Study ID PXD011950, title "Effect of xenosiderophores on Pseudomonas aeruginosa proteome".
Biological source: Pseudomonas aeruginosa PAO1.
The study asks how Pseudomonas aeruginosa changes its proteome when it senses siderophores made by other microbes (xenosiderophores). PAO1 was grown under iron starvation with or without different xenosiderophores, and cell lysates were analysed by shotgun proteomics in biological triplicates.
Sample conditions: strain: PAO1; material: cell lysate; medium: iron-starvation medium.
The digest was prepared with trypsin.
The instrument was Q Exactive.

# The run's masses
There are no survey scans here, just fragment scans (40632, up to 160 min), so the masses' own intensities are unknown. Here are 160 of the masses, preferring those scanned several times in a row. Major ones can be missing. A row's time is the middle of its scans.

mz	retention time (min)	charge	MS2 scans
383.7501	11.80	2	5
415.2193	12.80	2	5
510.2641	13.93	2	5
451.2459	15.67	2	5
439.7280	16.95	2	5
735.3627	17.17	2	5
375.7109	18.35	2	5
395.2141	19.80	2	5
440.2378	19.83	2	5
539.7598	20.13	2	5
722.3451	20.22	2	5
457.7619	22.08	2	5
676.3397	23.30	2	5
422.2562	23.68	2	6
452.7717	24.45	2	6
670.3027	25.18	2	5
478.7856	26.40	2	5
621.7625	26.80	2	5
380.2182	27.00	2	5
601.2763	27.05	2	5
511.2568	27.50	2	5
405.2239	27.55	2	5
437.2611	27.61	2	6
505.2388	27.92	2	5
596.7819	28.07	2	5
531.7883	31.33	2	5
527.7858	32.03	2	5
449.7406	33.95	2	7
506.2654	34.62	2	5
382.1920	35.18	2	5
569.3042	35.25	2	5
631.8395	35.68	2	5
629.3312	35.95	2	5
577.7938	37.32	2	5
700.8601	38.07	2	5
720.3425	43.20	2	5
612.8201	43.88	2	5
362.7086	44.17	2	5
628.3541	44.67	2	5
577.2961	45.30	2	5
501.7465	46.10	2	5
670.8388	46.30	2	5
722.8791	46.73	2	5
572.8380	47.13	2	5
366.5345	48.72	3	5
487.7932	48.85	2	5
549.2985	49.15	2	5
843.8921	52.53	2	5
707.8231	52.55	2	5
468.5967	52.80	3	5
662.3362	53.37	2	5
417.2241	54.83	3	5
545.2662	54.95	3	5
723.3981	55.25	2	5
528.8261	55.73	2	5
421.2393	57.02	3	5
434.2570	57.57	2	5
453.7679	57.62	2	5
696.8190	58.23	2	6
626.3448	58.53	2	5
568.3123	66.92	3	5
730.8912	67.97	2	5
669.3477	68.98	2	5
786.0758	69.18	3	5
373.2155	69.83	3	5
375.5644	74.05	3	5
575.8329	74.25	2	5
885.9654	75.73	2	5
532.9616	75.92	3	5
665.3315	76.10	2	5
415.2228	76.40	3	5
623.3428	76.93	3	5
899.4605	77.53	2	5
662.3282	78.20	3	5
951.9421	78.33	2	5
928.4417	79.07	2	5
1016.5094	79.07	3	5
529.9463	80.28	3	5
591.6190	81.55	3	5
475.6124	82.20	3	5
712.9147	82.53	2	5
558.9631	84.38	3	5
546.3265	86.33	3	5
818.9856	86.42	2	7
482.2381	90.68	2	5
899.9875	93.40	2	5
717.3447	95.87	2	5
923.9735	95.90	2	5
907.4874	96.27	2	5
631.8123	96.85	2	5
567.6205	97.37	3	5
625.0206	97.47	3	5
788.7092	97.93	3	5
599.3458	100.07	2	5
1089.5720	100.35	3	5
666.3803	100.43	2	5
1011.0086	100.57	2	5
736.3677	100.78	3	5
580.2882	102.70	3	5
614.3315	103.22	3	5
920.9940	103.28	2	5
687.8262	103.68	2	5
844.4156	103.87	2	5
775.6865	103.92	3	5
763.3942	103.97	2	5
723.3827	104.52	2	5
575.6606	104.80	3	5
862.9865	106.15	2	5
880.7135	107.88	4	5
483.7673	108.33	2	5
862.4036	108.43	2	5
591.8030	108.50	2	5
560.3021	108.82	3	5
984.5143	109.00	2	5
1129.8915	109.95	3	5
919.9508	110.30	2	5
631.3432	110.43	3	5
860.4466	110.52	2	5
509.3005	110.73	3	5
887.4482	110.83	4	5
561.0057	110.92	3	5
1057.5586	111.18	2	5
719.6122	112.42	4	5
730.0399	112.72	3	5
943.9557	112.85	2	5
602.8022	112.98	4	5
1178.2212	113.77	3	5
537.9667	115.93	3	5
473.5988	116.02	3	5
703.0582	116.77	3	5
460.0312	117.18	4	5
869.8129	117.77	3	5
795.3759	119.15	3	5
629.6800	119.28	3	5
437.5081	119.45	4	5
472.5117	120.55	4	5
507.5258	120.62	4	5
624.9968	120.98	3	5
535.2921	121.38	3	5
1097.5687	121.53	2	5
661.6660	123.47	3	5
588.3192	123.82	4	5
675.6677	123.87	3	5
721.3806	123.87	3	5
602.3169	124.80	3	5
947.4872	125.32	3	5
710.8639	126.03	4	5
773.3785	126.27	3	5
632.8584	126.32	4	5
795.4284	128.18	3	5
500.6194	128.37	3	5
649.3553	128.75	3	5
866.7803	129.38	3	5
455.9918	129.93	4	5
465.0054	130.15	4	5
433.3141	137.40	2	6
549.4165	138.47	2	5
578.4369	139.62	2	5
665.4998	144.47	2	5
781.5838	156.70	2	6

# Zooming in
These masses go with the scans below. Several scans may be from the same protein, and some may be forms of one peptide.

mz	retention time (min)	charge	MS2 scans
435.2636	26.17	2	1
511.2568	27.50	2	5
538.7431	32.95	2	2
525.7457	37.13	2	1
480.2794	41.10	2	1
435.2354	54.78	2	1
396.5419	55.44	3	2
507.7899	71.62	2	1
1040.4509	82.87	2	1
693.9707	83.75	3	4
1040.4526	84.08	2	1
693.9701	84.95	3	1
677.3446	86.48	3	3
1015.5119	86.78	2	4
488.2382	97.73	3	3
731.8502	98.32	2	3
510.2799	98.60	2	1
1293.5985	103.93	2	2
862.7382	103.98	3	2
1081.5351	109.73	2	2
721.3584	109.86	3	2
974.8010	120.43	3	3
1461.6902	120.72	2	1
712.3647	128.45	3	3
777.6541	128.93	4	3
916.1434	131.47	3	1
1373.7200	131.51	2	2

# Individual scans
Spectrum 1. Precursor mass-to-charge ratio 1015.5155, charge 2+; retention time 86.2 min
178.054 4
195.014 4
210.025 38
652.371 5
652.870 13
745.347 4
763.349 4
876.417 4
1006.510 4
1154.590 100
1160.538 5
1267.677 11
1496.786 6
Putative IDs:
1. MASLMTQIPHTSAAQTVSR [weak]
Fragment matches: {"1154.590": "y11", "1267.677": "y12", "1496.786": "y14", "745.347": "b7-H2O", "763.349": "b7", "1006.510": "p-H2O(2+)"}

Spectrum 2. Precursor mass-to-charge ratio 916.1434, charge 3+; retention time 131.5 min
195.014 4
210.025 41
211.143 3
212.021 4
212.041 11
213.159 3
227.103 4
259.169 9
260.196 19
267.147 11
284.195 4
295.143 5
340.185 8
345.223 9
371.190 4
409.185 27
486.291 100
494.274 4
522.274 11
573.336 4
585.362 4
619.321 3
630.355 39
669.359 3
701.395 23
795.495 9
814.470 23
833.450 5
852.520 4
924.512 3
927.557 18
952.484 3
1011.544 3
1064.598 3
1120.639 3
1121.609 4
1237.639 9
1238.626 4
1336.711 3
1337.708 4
Putative IDs:
1. FFNLPTILTTSFEDGPNGPLVPELK [strong]
Fragment matches: {"486.291": "y4", "409.185": "b3", "260.196": "y2", "522.274": "b4", "267.147": "a2", "795.495": "y7", "340.185": "internal-PEL", "833.450": "b7", "295.143": "b2", "494.274": "a4", "227.103": "internal-PE", "852.520": "y8", "585.362": "y5", "211.143": "internal-LP", "213.159": "internal-LV", "619.321": "b5", "1120.639": "y11"}

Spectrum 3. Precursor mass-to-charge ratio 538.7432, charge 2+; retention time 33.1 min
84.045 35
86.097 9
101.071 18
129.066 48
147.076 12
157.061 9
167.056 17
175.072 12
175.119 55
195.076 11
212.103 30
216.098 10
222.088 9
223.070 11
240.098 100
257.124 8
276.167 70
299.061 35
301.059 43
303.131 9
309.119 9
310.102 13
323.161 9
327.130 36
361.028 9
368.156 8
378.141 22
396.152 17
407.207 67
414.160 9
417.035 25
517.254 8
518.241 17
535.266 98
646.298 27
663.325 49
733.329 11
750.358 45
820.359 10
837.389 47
Putative IDs:
1. [Gln->pyro-Glu]-QQSSQQMTR [very strong]
Fragment matches: {"240.098": "b2", "535.266": "y4", "276.167": "y2", "407.207": "y3", "175.119": "y1", "663.325": "y5", "837.389": "y7", "750.358": "y6", "327.130": "b3", "84.045": "a1", "212.103": "a2", "646.298": "y5-NH3", "101.071": "imm. Q", "396.152": "b4-H2O", "518.241": "y4-NH3", "310.102": "b3-NH3", "147.076": "internal-SS-CO", "175.072": "internal-SS", "733.329": "y6-NH3", "223.070": "b2-NH3", "216.098": "internal-QS", "820.359": "y7-NH3", "157.061": "internal-SS-H2O", "414.160": "b4", "323.161": "y5-H2O(2+)", "222.088": "b2-H2O", "309.119": "b3-H2O", "303.131": "internal-QSS", "517.254": "y4-H2O", "257.124": "internal-QQ"}

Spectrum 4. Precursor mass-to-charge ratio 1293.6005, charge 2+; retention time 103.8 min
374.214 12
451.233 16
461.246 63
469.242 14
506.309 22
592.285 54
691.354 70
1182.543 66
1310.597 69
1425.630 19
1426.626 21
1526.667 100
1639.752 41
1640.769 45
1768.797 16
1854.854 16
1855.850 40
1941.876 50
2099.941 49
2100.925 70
Putative IDs:
1. GGTVTAGTSSQITDGASC[Carbamidomethyl]MIVMSAQR [strong]
Fragment matches: {"1526.667": "y14", "691.354": "y6", "1310.597": "y12", "1182.543": "y10", "461.246": "y4", "592.285": "y5", "1941.876": "y18", "2099.941": "y20", "1640.769": "y15 isotope", "1639.752": "y15", "1426.626": "y13 isotope", "1425.630": "y13", "1854.854": "y17", "469.242": "b6-H2O", "374.214": "y3"}

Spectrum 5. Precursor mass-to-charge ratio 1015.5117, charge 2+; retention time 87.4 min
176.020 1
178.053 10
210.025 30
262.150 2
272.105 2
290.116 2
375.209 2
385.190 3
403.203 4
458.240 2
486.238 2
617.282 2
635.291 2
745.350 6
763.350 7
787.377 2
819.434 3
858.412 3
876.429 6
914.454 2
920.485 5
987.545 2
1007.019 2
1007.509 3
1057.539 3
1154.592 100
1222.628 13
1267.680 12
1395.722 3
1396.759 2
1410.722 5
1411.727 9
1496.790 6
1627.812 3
Putative IDs:
1. MASLMTQIPHTSAAQTVSR [very strong]
Fragment matches: {"1154.592": "y11", "1267.680": "y12", "763.350": "b7", "745.350": "b7-H2O", "1496.790": "y14", "876.429": "b8", "920.485": "y9", "403.203": "b4", "1057.539": "y10", "1627.812": "y15", "819.434": "y8", "1395.722": "y13", "858.412": "b8-H2O", "385.190": "b4-H2O", "635.291": "b6", "375.209": "a4", "272.105": "b3-H2O", "617.282": "b6-H2O", "290.116": "b3", "262.150": "y2"}

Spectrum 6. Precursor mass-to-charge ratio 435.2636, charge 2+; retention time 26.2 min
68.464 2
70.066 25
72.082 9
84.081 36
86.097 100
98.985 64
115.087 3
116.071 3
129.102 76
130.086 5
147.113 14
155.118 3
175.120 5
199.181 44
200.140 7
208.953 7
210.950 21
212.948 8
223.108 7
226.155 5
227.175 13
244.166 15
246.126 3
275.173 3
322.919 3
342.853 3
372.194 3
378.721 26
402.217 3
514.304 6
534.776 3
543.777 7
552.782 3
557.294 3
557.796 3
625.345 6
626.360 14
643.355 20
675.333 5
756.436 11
Putative IDs:
1. LLERNPK [very strong]
Fragment matches: {"86.097": "imm. L/I", "129.102": "y1-H2O", "199.181": "a2", "84.081": "imm. K-NH3", "378.721": "y6(2+)", "70.066": "imm. P", "643.355": "y5", "244.166": "y2", "626.360": "b5", "147.113": "y1", "227.175": "b2", "756.436": "y6", "514.304": "y4", "625.345": "y5-H2O", "130.086": "y1-NH3", "226.155": "y2-H2O"}

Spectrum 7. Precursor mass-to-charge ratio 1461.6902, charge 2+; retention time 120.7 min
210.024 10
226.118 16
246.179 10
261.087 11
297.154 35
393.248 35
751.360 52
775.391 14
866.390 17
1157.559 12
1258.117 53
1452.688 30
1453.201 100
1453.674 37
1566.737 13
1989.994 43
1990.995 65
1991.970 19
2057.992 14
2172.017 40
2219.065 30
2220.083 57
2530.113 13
Putative IDs:
1. EMFPQAPYIARPGNINAWDNEDFVK [strong]
Fragment matches: {"1453.201": "p-NH3(2+)", "2220.083": "y19 isotope", "1258.117": "y22(2+)", "751.360": "y6", "2172.017": "b19", "297.154": "internal-PQA", "393.248": "y3", "2219.065": "y19", "1452.688": "p-H2O(2+)", "866.390": "y7", "226.118": "internal-PQ", "2530.113": "b22", "261.087": "b2", "246.179": "y2"}

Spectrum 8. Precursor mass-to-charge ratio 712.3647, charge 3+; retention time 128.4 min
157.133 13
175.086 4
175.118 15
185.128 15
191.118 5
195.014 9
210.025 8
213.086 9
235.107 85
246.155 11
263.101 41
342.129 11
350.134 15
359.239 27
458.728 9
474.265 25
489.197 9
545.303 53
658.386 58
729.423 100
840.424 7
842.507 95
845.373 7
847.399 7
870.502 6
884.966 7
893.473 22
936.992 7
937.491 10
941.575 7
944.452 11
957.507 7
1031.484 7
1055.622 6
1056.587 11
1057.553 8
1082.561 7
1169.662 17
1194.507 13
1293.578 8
Putative IDs:
1. DFSPDEFKNNVLALADIAR [very strong]
Fragment matches: {"729.423": "y7", "842.507": "y8", "235.107": "a2", "658.386": "y6", "545.303": "y5", "263.101": "b2", "359.239": "y3", "474.265": "y4", "893.473": "y16(2+)", "1169.662": "y11", "175.118": "y1", "350.134": "b3", "185.128": "internal-LA", "157.133": "internal-LA-CO", "1194.507": "b10", "342.129": "internal-PDE", "246.155": "y2", "937.491": "y17(2+) isotope", "213.086": "internal-PD", "489.197": "internal-PDEF", "1293.578": "b11", "936.992": "y17(2+)", "941.575": "y9", "884.966": "y16-NH3(2+)", "1055.622": "y10"}

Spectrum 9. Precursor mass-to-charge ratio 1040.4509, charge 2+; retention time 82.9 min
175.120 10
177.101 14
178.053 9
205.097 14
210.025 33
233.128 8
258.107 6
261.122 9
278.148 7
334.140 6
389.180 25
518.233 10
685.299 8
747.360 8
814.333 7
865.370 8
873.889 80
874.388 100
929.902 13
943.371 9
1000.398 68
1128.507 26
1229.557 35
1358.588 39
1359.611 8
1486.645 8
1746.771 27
Putative IDs:
1. GFEPYQETKGEEYMSER [very strong]
Fragment matches: {"874.388": "y14(2+) isotope", "873.889": "y14(2+)", "1000.398": "y8", "1358.588": "y11", "1229.557": "y10", "1746.771": "y14", "1128.507": "y9", "389.180": "internal-PYQ", "177.101": "a2", "205.097": "b2", "929.902": "y15-NH3(2+)", "175.120": "y1", "943.371": "y7", "261.122": "internal-PY", "233.128": "internal-PY-CO", "1486.645": "y12", "685.299": "y5", "865.370": "y14-NH3(2+)", "814.333": "y6", "334.140": "b3", "258.107": "internal-QE"}

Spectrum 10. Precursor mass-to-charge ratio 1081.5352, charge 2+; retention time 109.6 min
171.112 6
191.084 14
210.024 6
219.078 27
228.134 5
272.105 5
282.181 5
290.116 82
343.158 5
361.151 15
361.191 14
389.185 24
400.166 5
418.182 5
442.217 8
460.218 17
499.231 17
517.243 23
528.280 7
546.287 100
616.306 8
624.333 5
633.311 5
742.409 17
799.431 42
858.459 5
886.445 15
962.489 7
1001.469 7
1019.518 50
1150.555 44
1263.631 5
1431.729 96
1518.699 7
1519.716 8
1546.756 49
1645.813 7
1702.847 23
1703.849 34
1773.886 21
Putative IDs:
1. SMAVAGVDPAIMGYGPVPSTNK [very strong]
Fragment matches: {"546.287": "y5", "1431.729": "y14", "290.116": "b3", "1019.518": "y10", "1546.756": "y15", "1150.555": "y11", "799.431": "y8", "1703.849": "y17 isotope", "219.078": "b2", "389.185": "b4", "517.243": "b6", "1702.847": "y17", "1773.886": "y18", "742.409": "y7", "499.231": "b6-H2O", "460.218": "b5", "191.084": "a2", "361.191": "a4", "442.217": "b5-H2O", "616.306": "b7", "1645.813": "y16", "962.489": "y9", "528.280": "y5-H2O", "171.112": "internal-AV", "1263.631": "y12", "282.181": "internal-PAI", "272.105": "b3-H2O", "343.158": "internal-AGVD", "228.134": "internal-VAG"}

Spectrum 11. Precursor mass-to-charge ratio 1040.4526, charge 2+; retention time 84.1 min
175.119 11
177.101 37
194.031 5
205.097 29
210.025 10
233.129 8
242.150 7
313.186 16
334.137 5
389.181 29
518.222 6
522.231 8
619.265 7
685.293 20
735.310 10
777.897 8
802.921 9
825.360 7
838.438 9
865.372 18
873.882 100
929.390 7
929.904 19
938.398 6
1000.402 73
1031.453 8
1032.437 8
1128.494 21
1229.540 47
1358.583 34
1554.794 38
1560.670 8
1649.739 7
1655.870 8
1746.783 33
Same precursor as scan 9. Shared peaks include that scan's b3, y1, y5, y8, y9, y10, y11 and y14(2+).
Putative IDs:
1. GFEPYQETKGEEYMSER [very strong]
Fragment matches: {"873.882": "y14(2+)", "1000.402": "y8", "1229.540": "y10", "177.101": "a2", "1358.583": "y11", "389.181": "internal-PYQ", "205.097": "b2", "1128.494": "y9", "685.293": "y5", "865.372": "y14-NH3(2+)", "175.119": "y1", "735.310": "y12-NH3(2+)", "1031.453": "p-H2O(2+)", "522.231": "y4", "825.360": "y13(2+)", "929.390": "y15-H2O(2+)", "938.398": "y15(2+)", "518.222": "internal-EPYQ", "334.137": "b3"}

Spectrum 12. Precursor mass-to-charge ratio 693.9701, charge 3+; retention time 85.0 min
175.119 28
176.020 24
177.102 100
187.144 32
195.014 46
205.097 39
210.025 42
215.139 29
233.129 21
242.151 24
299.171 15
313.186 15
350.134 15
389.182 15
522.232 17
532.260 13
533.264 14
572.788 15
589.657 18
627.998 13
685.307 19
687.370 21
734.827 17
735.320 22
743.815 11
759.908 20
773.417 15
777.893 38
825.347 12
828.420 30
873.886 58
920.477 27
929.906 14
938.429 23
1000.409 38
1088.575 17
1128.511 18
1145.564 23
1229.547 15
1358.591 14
Same neutral mass as scan 9, at another charge, but 2 min later. Shared peaks include scan 9's b2, y1, y5, y8, y9, y10, y11 and y14(2+).
Putative IDs:
1. GFEPYQETKGEEYMSER [very strong]
Fragment matches: {"177.102": "a2", "873.886": "y14(2+)", "205.097": "b2", "1000.409": "y8", "175.119": "y1", "735.320": "y12-NH3(2+)", "685.307": "y5", "1128.511": "y9", "522.232": "y4", "734.827": "y12-H2O(2+)", "389.182": "internal-PYQ", "1229.547": "y10", "1358.591": "y11", "929.906": "y15-NH3(2+)", "825.347": "y13(2+)", "743.815": "y12(2+)"}

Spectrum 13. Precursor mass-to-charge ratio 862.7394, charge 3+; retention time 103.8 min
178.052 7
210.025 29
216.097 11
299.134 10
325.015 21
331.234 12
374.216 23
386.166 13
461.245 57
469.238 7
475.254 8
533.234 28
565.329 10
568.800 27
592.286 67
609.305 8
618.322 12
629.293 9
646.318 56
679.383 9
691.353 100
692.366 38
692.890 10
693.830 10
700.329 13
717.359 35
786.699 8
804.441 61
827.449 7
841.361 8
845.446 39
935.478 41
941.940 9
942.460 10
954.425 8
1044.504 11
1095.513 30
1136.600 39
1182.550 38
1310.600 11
Same neutral mass as scan 4, in a different charge state and at about the same time. The peaks in common include that scan's y3, y4, y5, y6, y10 and y12.
Putative IDs:
1. GGTVTAGTSSQITDGASC[Carbamidomethyl]MIVMSAQR [strong]
Fragment matches: {"691.353": "y6", "592.286": "y5", "804.441": "y7", "461.245": "y4", "935.478": "y8", "1182.550": "y10", "1095.513": "y9", "374.216": "y3", "1310.600": "y12", "216.097": "b3", "469.238": "b6-H2O"}

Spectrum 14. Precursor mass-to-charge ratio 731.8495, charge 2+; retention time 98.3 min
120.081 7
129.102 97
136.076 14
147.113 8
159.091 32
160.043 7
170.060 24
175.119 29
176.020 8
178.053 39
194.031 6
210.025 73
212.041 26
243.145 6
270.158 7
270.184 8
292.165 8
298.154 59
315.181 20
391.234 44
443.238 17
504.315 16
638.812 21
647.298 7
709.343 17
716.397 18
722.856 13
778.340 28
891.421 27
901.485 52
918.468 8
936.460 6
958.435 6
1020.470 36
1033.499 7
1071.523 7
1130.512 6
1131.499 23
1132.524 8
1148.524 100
Putative IDs:
1. WKQELMEEVDR [strong]
Fragment matches: {"1148.524": "y9", "298.154": "b2-NH3", "1020.470": "y8", "159.091": "imm. W", "175.119": "y1", "778.340": "y6", "891.421": "y7", "1131.499": "y9-NH3", "638.812": "y10(2+)", "315.181": "b2", "443.238": "b3", "647.298": "y5", "1130.512": "y9-H2O"}

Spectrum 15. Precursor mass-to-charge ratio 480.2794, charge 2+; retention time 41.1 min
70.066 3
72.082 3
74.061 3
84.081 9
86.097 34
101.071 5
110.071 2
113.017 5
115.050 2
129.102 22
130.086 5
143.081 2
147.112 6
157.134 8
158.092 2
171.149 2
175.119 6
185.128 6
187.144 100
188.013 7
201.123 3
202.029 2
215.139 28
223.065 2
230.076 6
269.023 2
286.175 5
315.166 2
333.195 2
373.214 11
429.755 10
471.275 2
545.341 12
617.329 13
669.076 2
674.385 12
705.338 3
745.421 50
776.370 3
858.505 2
Putative IDs:
1. TLAEIREK [very strong]
Fragment matches: {"187.144": "a2", "745.421": "y6", "86.097": "imm. L/I", "215.139": "b2", "129.102": "y1-H2O", "545.341": "y4", "674.385": "y5", "373.214": "y6(2+)", "429.755": "y7(2+)", "84.081": "imm. K-NH3", "157.134": "internal-LA-CO", "147.112": "y1", "185.128": "internal-LA", "286.175": "b3", "130.086": "y1-NH3", "74.061": "a1", "858.505": "y7", "471.275": "p-H2O(2+)"}

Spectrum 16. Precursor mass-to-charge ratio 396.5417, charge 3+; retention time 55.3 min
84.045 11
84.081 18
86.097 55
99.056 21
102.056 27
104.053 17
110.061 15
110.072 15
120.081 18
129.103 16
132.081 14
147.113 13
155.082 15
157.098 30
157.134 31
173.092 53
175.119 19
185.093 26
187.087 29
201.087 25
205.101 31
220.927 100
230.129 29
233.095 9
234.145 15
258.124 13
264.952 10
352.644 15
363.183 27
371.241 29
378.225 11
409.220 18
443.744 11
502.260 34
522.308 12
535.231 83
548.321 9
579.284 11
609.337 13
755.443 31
Putative IDs:
1. AETMSAHLISK [very strong]
Fragment matches: {"86.097": "imm. L/I", "173.092": "a2", "755.443": "y7", "102.056": "imm. E", "201.087": "b2", "409.220": "internal-SAHL", "84.081": "imm. K-NH3", "104.053": "imm. M", "129.103": "y1-H2O", "110.072": "imm. H", "234.145": "y2", "147.113": "y1", "84.045": "imm. E-H2O", "443.744": "y8(2+)", "378.225": "y7(2+)"}

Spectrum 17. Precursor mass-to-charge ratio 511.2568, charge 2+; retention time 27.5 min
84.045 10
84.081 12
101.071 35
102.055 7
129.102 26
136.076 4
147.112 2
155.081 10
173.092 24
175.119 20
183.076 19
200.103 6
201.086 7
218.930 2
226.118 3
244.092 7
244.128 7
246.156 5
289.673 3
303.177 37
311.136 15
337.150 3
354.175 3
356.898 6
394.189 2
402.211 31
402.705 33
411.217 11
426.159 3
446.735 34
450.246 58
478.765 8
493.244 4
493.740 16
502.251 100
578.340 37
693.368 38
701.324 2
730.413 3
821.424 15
Putative IDs:
1. EAQDKFGAR [very strong]
Fragment matches: {"502.251": "p-H2O(2+)", "450.246": "y4", "693.368": "y6", "303.177": "y3", "578.340": "y5", "101.071": "imm. Q", "446.735": "y8(2+)", "402.705": "y7-NH3(2+)", "402.211": "y7-H2O(2+)", "173.092": "a2", "175.119": "y1", "183.076": "b2-H2O", "311.136": "b3-H2O", "821.424": "y7", "84.081": "imm. K-NH3", "411.217": "y7(2+)", "84.045": "imm. E-H2O", "102.055": "a1", "244.092": "internal-QD", "201.086": "b2", "244.128": "internal-DK", "200.103": "internal-AQ", "246.156": "y2", "289.673": "y5(2+)", "426.159": "b4-H2O", "701.324": "b6-H2O"}

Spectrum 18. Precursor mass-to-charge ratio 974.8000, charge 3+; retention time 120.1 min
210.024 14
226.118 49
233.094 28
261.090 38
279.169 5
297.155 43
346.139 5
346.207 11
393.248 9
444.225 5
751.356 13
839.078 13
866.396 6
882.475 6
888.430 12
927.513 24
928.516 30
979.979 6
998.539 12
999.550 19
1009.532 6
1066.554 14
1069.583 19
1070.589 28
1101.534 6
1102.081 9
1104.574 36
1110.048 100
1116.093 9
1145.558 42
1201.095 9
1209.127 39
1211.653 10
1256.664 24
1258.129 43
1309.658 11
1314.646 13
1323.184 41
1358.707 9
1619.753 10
Same neutral mass as scan 7, in a different charge state. The peaks in common include scan 7's b2, y3, y6, y7 and y22(2+).
Putative IDs:
1. EMFPQAPYIARPGNINAWDNEDFVK [strong]
Fragment matches: {"1110.048": "y19(2+)", "1258.129": "y22(2+)", "297.155": "internal-PQA", "1145.558": "y20(2+)", "261.090": "b2", "233.094": "a2", "839.078": "y22(3+)", "751.356": "y6", "393.248": "y3", "1201.095": "y21-NH3(2+)", "1101.534": "y19-NH3(2+)", "979.979": "y17(2+)", "866.396": "y7", "444.225": "internal-FPQA"}

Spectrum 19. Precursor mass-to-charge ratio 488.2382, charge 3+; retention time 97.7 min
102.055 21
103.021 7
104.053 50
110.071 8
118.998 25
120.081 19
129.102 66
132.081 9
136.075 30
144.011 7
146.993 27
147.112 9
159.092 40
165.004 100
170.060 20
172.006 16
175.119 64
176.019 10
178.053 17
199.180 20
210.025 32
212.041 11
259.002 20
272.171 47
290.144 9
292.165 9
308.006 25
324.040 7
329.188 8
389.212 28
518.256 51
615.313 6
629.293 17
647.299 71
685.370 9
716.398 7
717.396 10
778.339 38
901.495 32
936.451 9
The same neutral mass as scan 14, in a different charge state. The peaks in common include that scan's y1, y5 and y6.
Putative IDs:
1. WKQELMEEVDR [very strong]
Fragment matches: {"647.299": "y5", "175.119": "y1", "518.256": "y4", "104.053": "imm. M", "159.092": "imm. W", "778.339": "y6", "389.212": "y3", "102.055": "imm. E", "629.293": "y5-H2O", "290.144": "y2", "685.370": "b5"}

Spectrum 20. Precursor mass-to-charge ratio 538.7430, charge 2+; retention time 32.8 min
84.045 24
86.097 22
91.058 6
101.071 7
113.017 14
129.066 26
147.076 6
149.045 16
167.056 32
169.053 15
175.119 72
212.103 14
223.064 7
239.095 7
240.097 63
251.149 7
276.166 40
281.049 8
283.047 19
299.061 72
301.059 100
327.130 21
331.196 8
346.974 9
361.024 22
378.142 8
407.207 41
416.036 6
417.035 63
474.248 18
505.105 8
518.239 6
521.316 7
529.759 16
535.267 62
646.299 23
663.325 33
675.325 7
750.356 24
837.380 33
The same precursor as scan 3 and at about the same time. The peaks in common include scan 3's b3, y1, y2, y3, y4, y5, y6 and y7.
Putative IDs:
1. [Gln->pyro-Glu]-QQSSQQMTR [very strong]
Fragment matches: {"175.119": "y1", "240.097": "b2", "535.267": "y4", "407.207": "y3", "276.166": "y2", "837.380": "y7", "663.325": "y5", "750.356": "y6", "84.045": "a1", "646.299": "y5-NH3", "327.130": "b3", "212.103": "a2", "101.071": "imm. Q", "518.239": "y4-NH3"}

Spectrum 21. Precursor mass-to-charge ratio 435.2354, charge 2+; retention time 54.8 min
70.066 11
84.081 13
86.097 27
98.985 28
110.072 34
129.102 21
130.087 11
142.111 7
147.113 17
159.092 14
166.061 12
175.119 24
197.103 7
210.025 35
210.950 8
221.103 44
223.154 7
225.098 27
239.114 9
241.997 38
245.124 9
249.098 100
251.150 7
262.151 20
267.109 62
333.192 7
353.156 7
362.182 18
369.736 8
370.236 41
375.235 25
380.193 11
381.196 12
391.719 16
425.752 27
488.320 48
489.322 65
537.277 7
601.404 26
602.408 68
Putative IDs:
1. SHQLAWK [very strong]
Fragment matches: {"110.072": "imm. H", "225.098": "b2", "86.097": "imm. L/I", "129.102": "y1-H2O", "362.182": "b6(2+)", "147.113": "y1", "391.719": "y6(2+)", "159.092": "imm. W", "84.081": "imm. K-NH3", "130.087": "y1-NH3", "197.103": "a2", "333.192": "y2", "537.277": "b5", "353.156": "b3"}
Likely also present: EHILLSR [z=2] - y1 175.119, y2 262.151, b2 267.109, y3 375.235, b3 380.193, y4 488.320, y5 601.404

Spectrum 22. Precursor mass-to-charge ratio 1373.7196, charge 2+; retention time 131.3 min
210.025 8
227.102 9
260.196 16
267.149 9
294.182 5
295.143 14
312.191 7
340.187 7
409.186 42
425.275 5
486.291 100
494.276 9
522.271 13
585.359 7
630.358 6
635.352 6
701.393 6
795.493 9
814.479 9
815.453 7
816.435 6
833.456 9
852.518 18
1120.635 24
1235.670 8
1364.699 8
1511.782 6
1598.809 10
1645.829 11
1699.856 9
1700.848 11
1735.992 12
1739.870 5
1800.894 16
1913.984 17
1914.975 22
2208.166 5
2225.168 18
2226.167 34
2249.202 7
The same neutral mass as scan 2, in a different charge state and at about the same time. The peaks in common include scan 2's b4, b7, y2, y4, y5, y7, y8 and y11.
Putative IDs:
1. FFNLPTILTTSFEDGPNGPLVPELK [very strong]
Fragment matches: {"486.291": "y4", "409.186": "b3", "2226.167": "y21 isotope", "1120.635": "y11", "1914.975": "y18 isotope", "852.518": "y8", "2225.168": "y21", "1913.984": "y18", "1800.894": "y17", "260.196": "y2", "295.143": "b2", "522.271": "b4", "1700.848": "y16 isotope", "1598.809": "y15", "227.102": "internal-PE", "833.456": "b7", "267.149": "a2", "1699.856": "y16", "494.276": "a4", "795.493": "y7", "1235.670": "b11", "1364.699": "y13", "340.187": "internal-PEL", "815.453": "b7-H2O", "312.191": "internal-LPT", "585.359": "y5", "1511.782": "b13", "816.435": "b7-NH3", "294.182": "internal-LPT-H2O", "425.275": "internal-LPTI"}

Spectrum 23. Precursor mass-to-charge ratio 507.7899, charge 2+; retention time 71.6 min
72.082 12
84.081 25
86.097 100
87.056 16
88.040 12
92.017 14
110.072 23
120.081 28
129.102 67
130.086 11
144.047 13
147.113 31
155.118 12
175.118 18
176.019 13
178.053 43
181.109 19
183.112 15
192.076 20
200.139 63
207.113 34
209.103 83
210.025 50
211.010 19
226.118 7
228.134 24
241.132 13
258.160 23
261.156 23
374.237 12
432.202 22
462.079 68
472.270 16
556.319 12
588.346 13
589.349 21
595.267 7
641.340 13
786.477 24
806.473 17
Putative IDs:
1. AHFTAILNK [very strong]
Fragment matches: {"86.097": "imm. L/I", "209.103": "b2", "129.102": "y1-H2O", "147.113": "y1", "120.081": "imm. F", "84.081": "imm. K-NH3", "261.156": "y2", "110.072": "imm. H", "181.109": "a2", "806.473": "y7", "472.270": "y8(2+)", "87.056": "imm. N", "641.340": "b6", "374.237": "y3", "130.086": "y1-NH3"}

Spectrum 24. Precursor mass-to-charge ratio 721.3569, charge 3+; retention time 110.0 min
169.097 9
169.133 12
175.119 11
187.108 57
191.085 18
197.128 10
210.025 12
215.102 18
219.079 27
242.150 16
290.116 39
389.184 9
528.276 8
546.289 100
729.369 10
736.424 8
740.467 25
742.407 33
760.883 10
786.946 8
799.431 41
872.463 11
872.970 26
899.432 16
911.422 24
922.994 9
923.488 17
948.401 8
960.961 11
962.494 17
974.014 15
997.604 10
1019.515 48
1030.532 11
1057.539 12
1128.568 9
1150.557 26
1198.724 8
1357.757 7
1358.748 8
The same neutral mass as scan 10, at another charge and at about the same time. The peaks in common include scan 10's b3, b4, y5, y7, y8, y9, y10 and y11.
Putative IDs:
1. SMAVAGVDPAIMGYGPVPSTNK [strong]
Fragment matches: {"546.289": "y5", "187.108": "internal-VD-CO", "1019.515": "y10", "799.431": "y8", "290.116": "b3", "742.407": "y7", "219.079": "b2", "1150.557": "y11", "191.085": "a2", "215.102": "internal-VD", "962.494": "y9", "242.150": "internal-AVA", "899.432": "b10", "169.133": "internal-PV-CO", "197.128": "internal-PV", "389.184": "b4", "169.097": "internal-PA", "528.276": "y5-H2O"}

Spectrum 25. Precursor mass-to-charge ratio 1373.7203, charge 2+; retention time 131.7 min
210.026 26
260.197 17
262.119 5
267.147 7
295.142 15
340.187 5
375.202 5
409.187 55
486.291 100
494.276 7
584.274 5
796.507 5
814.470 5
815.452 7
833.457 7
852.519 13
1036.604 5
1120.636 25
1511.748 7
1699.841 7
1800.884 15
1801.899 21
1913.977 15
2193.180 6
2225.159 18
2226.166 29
The same precursor as scan 22 and at about the same time. Recurring here: scan 22's y2, y4, y8, y11, y16, y17, y18 and y21.
Putative IDs:
1. FFNLPTILTTSFEDGPNGPLVPELK [strong]
Fragment matches: {"486.291": "y4", "409.187": "b3", "2226.166": "y21 isotope", "1120.636": "y11", "1801.899": "y17 isotope", "2225.159": "y21", "260.197": "y2", "1913.977": "y18", "295.142": "b2", "1800.884": "y17", "852.519": "y8", "1699.841": "y16", "815.452": "b7-H2O", "833.457": "b7", "1511.748": "b13", "267.147": "a2", "340.187": "internal-PEL", "262.119": "internal-FN", "375.202": "internal-FNL"}

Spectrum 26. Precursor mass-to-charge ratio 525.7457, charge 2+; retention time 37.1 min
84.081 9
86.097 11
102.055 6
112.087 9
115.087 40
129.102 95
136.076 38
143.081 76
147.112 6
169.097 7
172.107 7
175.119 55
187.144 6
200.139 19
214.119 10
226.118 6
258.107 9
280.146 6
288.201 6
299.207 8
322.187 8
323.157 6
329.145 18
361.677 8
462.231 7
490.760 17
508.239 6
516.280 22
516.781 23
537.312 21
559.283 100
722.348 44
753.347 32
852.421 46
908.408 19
Putative IDs:
1. AAADYPSREA [very strong]
Fragment matches: {"559.283": "y5", "143.081": "b2", "722.348": "y6", "115.087": "a2", "136.076": "imm. Y", "908.408": "y8", "329.145": "b4", "214.119": "b3", "258.107": "internal-AAD", "112.087": "imm. R-NH3", "361.677": "y6(2+)", "462.231": "y4", "102.055": "imm. E", "280.146": "y5(2+)"}

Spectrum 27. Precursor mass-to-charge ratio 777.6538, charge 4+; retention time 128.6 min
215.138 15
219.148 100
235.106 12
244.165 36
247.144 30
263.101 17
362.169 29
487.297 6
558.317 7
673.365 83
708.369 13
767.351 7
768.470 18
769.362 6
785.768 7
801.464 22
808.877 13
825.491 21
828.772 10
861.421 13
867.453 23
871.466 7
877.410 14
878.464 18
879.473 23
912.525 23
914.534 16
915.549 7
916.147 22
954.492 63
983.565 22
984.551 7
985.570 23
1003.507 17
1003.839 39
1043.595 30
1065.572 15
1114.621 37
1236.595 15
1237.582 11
Putative IDs:
1. VFDFDETIRPETTVETLAELKPAFNPK [strong]
Fragment matches: {"219.148": "a2", "673.365": "y6", "954.492": "y25(3+)", "1003.839": "y26(3+) isotope", "1114.621": "y10", "244.165": "y2", "247.144": "b2", "1043.595": "y9", "362.169": "b3", "916.147": "y24(3+)", "801.464": "y7", "263.101": "internal-FD", "1003.507": "y26(3+)", "914.534": "y8", "215.138": "internal-TI", "235.106": "internal-FD-CO", "828.772": "y22(3+)", "785.768": "y21(3+)", "871.466": "y16-NH3(2+)", "767.351": "b13-H2O(2+)"}

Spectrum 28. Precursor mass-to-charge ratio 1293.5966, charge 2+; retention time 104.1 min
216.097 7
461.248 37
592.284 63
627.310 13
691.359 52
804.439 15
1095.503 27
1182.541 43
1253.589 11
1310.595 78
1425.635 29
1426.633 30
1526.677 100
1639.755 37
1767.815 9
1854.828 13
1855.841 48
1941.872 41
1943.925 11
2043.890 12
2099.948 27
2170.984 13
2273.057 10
Same precursor as scan 4 and at about the same time. The peaks in common include scan 4's y10, y12, y13, y14, y15, y17, y18 and y20.
Putative IDs:
1. GGTVTAGTSSQITDGASC[Carbamidomethyl]MIVMSAQR [very strong]
Fragment matches: {"1526.677": "y14", "1310.595": "y12", "592.284": "y5", "691.359": "y6", "1182.541": "y10", "1941.872": "y18", "461.248": "y4", "1639.755": "y15", "1426.633": "y13 isotope", "1425.635": "y13", "2099.948": "y20", "1095.503": "y9", "804.439": "y7", "627.310": "b8-H2O", "2170.984": "y21", "1854.828": "y17", "1253.589": "y11", "1767.815": "y16", "216.097": "b3"}

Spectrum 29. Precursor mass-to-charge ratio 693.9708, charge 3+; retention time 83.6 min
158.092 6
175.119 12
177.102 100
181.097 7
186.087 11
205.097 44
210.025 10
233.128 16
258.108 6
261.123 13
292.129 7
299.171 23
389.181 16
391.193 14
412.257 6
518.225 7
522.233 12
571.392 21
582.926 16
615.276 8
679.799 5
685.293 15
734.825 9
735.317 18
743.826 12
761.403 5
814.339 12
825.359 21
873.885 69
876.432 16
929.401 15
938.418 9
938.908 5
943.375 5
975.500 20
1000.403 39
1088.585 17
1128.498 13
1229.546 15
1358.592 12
The same neutral mass as scan 11, in a different charge state. Recurring here: that scan's y4, y5, y8, y9, y10, y11, y13(2+) and y14(2+).
Putative IDs:
1. GFEPYQETKGEEYMSER [very strong]
Fragment matches: {"177.102": "a2", "873.885": "y14(2+)", "205.097": "b2", "1000.403": "y8", "825.359": "y13(2+)", "735.317": "y12-NH3(2+)", "233.128": "internal-PY-CO", "582.926": "y14(3+)", "389.181": "internal-PYQ", "929.401": "y15-H2O(2+)", "1229.546": "y10", "685.293": "y5", "391.193": "y3", "1128.498": "y9", "261.123": "internal-PY", "522.233": "y4", "743.826": "y12(2+)", "814.339": "y6", "1358.592": "y11", "175.119": "y1", "734.825": "y12-H2O(2+)", "615.276": "y10(2+)", "292.129": "internal-YQ", "518.225": "internal-EPYQ", "158.092": "y1-NH3", "258.108": "internal-QE", "679.799": "y11(2+)", "943.375": "y7"}

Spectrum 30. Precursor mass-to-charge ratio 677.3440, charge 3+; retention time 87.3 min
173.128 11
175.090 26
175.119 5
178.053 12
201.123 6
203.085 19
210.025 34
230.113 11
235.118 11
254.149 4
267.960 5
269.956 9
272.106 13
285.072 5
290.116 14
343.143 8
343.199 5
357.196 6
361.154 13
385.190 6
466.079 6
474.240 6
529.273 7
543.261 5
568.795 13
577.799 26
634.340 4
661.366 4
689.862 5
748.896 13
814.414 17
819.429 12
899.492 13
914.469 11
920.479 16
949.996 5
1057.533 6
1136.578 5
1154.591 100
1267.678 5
The same neutral mass as scan 5, at another charge and at about the same time. Shared peaks include that scan's b3, y8, y9, y10, y11 and y12.
Putative IDs:
1. MASLMTQIPHTSAAQTVSR [very strong]
Fragment matches: {"1154.591": "y11", "175.090": "a2", "577.799": "y11(2+)", "203.085": "b2", "814.414": "y15(2+)", "920.479": "y9", "290.116": "b3", "361.154": "internal-MTQ", "568.795": "y11-H2O(2+)", "748.896": "y14(2+)", "272.106": "b3-H2O", "819.429": "y8", "230.113": "internal-TQ", "173.128": "internal-SL-CO", "914.469": "y17(2+)", "235.118": "internal-PH", "343.143": "internal-MTQ-H2O", "529.273": "y10(2+)", "1057.533": "y10", "474.240": "internal-LMTQ", "201.123": "internal-SL", "385.190": "b4-H2O", "175.119": "y1", "689.862": "y13-NH3(2+)", "949.996": "y18(2+)", "1267.678": "y12", "1136.578": "y11-H2O", "343.199": "internal-TQI", "634.340": "y12(2+)", "661.366": "y6"}

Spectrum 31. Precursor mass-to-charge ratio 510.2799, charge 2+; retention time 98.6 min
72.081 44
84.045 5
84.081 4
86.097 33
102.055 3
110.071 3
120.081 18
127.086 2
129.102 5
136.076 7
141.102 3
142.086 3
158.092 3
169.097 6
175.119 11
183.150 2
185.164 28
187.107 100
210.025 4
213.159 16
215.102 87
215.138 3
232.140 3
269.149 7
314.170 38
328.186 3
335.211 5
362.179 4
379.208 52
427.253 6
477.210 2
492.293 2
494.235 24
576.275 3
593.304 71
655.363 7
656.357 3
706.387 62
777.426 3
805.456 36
Putative IDs:
1. DVVIVDFGR [very strong]
Fragment matches: {"187.107": "a2", "215.102": "b2", "593.304": "y5", "706.387": "y6", "379.208": "y3", "72.081": "imm. V", "314.170": "b3", "805.456": "y7", "86.097": "imm. L/I", "185.164": "internal-VI-CO", "494.235": "y4", "120.081": "imm. F", "213.159": "internal-VI", "175.119": "y1", "427.253": "b4", "362.179": "y3-NH3", "328.186": "internal-IVD", "232.140": "y2", "158.092": "y1-NH3", "576.275": "y5-NH3", "477.210": "y4-NH3"}

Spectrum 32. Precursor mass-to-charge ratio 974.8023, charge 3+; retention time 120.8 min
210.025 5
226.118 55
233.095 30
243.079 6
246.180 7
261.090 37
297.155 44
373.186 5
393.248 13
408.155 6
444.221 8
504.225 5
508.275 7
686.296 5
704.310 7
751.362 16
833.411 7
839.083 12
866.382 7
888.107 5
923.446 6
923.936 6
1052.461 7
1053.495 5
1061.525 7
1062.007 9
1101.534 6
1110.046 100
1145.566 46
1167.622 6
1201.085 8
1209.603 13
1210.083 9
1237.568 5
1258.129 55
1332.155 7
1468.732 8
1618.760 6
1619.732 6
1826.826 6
Same precursor as scan 18. Shared peaks include scan 18's b2, y3, y6, y7, y19(2+), y20(2+), y22(2+) and y22(3+).
Putative IDs:
1. EMFPQAPYIARPGNINAWDNEDFVK [very strong]
Fragment matches: {"1110.046": "y19(2+)", "1258.129": "y22(2+)", "226.118": "internal-PQ", "1145.566": "y20(2+)", "297.155": "internal-PQA", "261.090": "b2", "233.095": "a2", "751.362": "y6", "393.248": "y3", "1209.603": "y21(2+)", "839.083": "y22(3+)", "444.221": "internal-FPQA", "1201.085": "y21-NH3(2+)", "1061.525": "y18(2+)", "508.275": "y4", "1052.461": "y8", "866.382": "y7", "246.180": "y2", "704.310": "b6", "923.446": "y16(2+)", "243.079": "b2-H2O", "1101.534": "y19-NH3(2+)", "408.155": "b3", "1618.760": "y14", "373.186": "internal-FPQ", "686.296": "b6-H2O", "888.107": "y23(3+)", "504.225": "internal-MFPQ", "1237.568": "y10"}

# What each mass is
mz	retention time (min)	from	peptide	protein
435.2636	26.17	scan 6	LLERNPK	fadA
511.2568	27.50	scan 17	EAQDKFGAR	fadA
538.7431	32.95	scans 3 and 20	[Gln->pyro-Glu]-QQSSQQMTR	dksA
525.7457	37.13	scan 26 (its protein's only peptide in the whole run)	AAADYPSREA	Uncharacterized protein (A0A072ZMS8) (rests on one peptide)
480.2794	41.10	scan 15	TLAEIREK	dksA
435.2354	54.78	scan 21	SHQLAWK	fadA
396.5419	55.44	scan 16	AETMSAHLISK	fadA
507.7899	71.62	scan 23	AHFTAILNK	dksA
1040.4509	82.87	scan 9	GFEPYQETKGEEYMSER	dksA
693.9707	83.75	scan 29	GFEPYQETKGEEYMSER	dksA
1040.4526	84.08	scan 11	GFEPYQETKGEEYMSER	dksA
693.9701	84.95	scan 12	GFEPYQETKGEEYMSER	dksA
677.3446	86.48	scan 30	MASLMTQIPHTSAAQTVSR	fadA
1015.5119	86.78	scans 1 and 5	MASLMTQIPHTSAAQTVSR	fadA
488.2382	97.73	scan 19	WKQELMEEVDR	dksA
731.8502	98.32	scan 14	WKQELMEEVDR	dksA
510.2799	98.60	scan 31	DVVIVDFGR	fadA
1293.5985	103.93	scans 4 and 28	GGTVTAGTSSQITDGASC[Carbamidomethyl]MIVMSAQR	fadA
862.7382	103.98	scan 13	GGTVTAGTSSQITDGASC[Carbamidomethyl]MIVMSAQR	fadA
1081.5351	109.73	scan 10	SMAVAGVDPAIMGYGPVPSTNK	fadA
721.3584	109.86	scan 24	SMAVAGVDPAIMGYGPVPSTNK	fadA
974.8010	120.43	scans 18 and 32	EMFPQAPYIARPGNINAWDNEDFVK	Probable hydrolase (Q9I4D6)
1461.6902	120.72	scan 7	EMFPQAPYIARPGNINAWDNEDFVK	Probable hydrolase (Q9I4D6)
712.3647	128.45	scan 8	DFSPDEFKNNVLALADIAR	Probable hydrolase (Q9I4D6)
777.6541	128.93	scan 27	VFDFDETIRPETTVETLAELKPAFNPK	fadA
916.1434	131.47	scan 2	FFNLPTILTTSFEDGPNGPLVPELK	Probable hydrolase (Q9I4D6)
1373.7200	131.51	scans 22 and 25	FFNLPTILTTSFEDGPNGPLVPELK	Probable hydrolase (Q9I4D6)

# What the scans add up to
- Scans 2, 7, 8, 18, 22, 25 and 32: 3 peptides of Probable hydrolase (PA1202, Q9I4D6). These scans cover residues 30-98 of its 205 residues.
- Scans 3, 9, 11, 12, 14, 15, 19, 20, 23 and 29: 5 peptides of RNA polymerase-binding transcription factor DksA (dksA, G3XD14). These scans cover residues 7-32, 35-54 and 137-144 of its 148 residues.
- Scans 4, 5, 6, 10, 13, 16, 17, 21, 24, 27, 28, 30 and 31: 9 peptides of 3-ketoacyl-CoA thiolase (fadA, Q9HZJ3). These scans cover residues 7-15, 31-48, 75-93, 167-182, 207-259 and 273-294 of its 391 residues. Scan 1 may belong here too.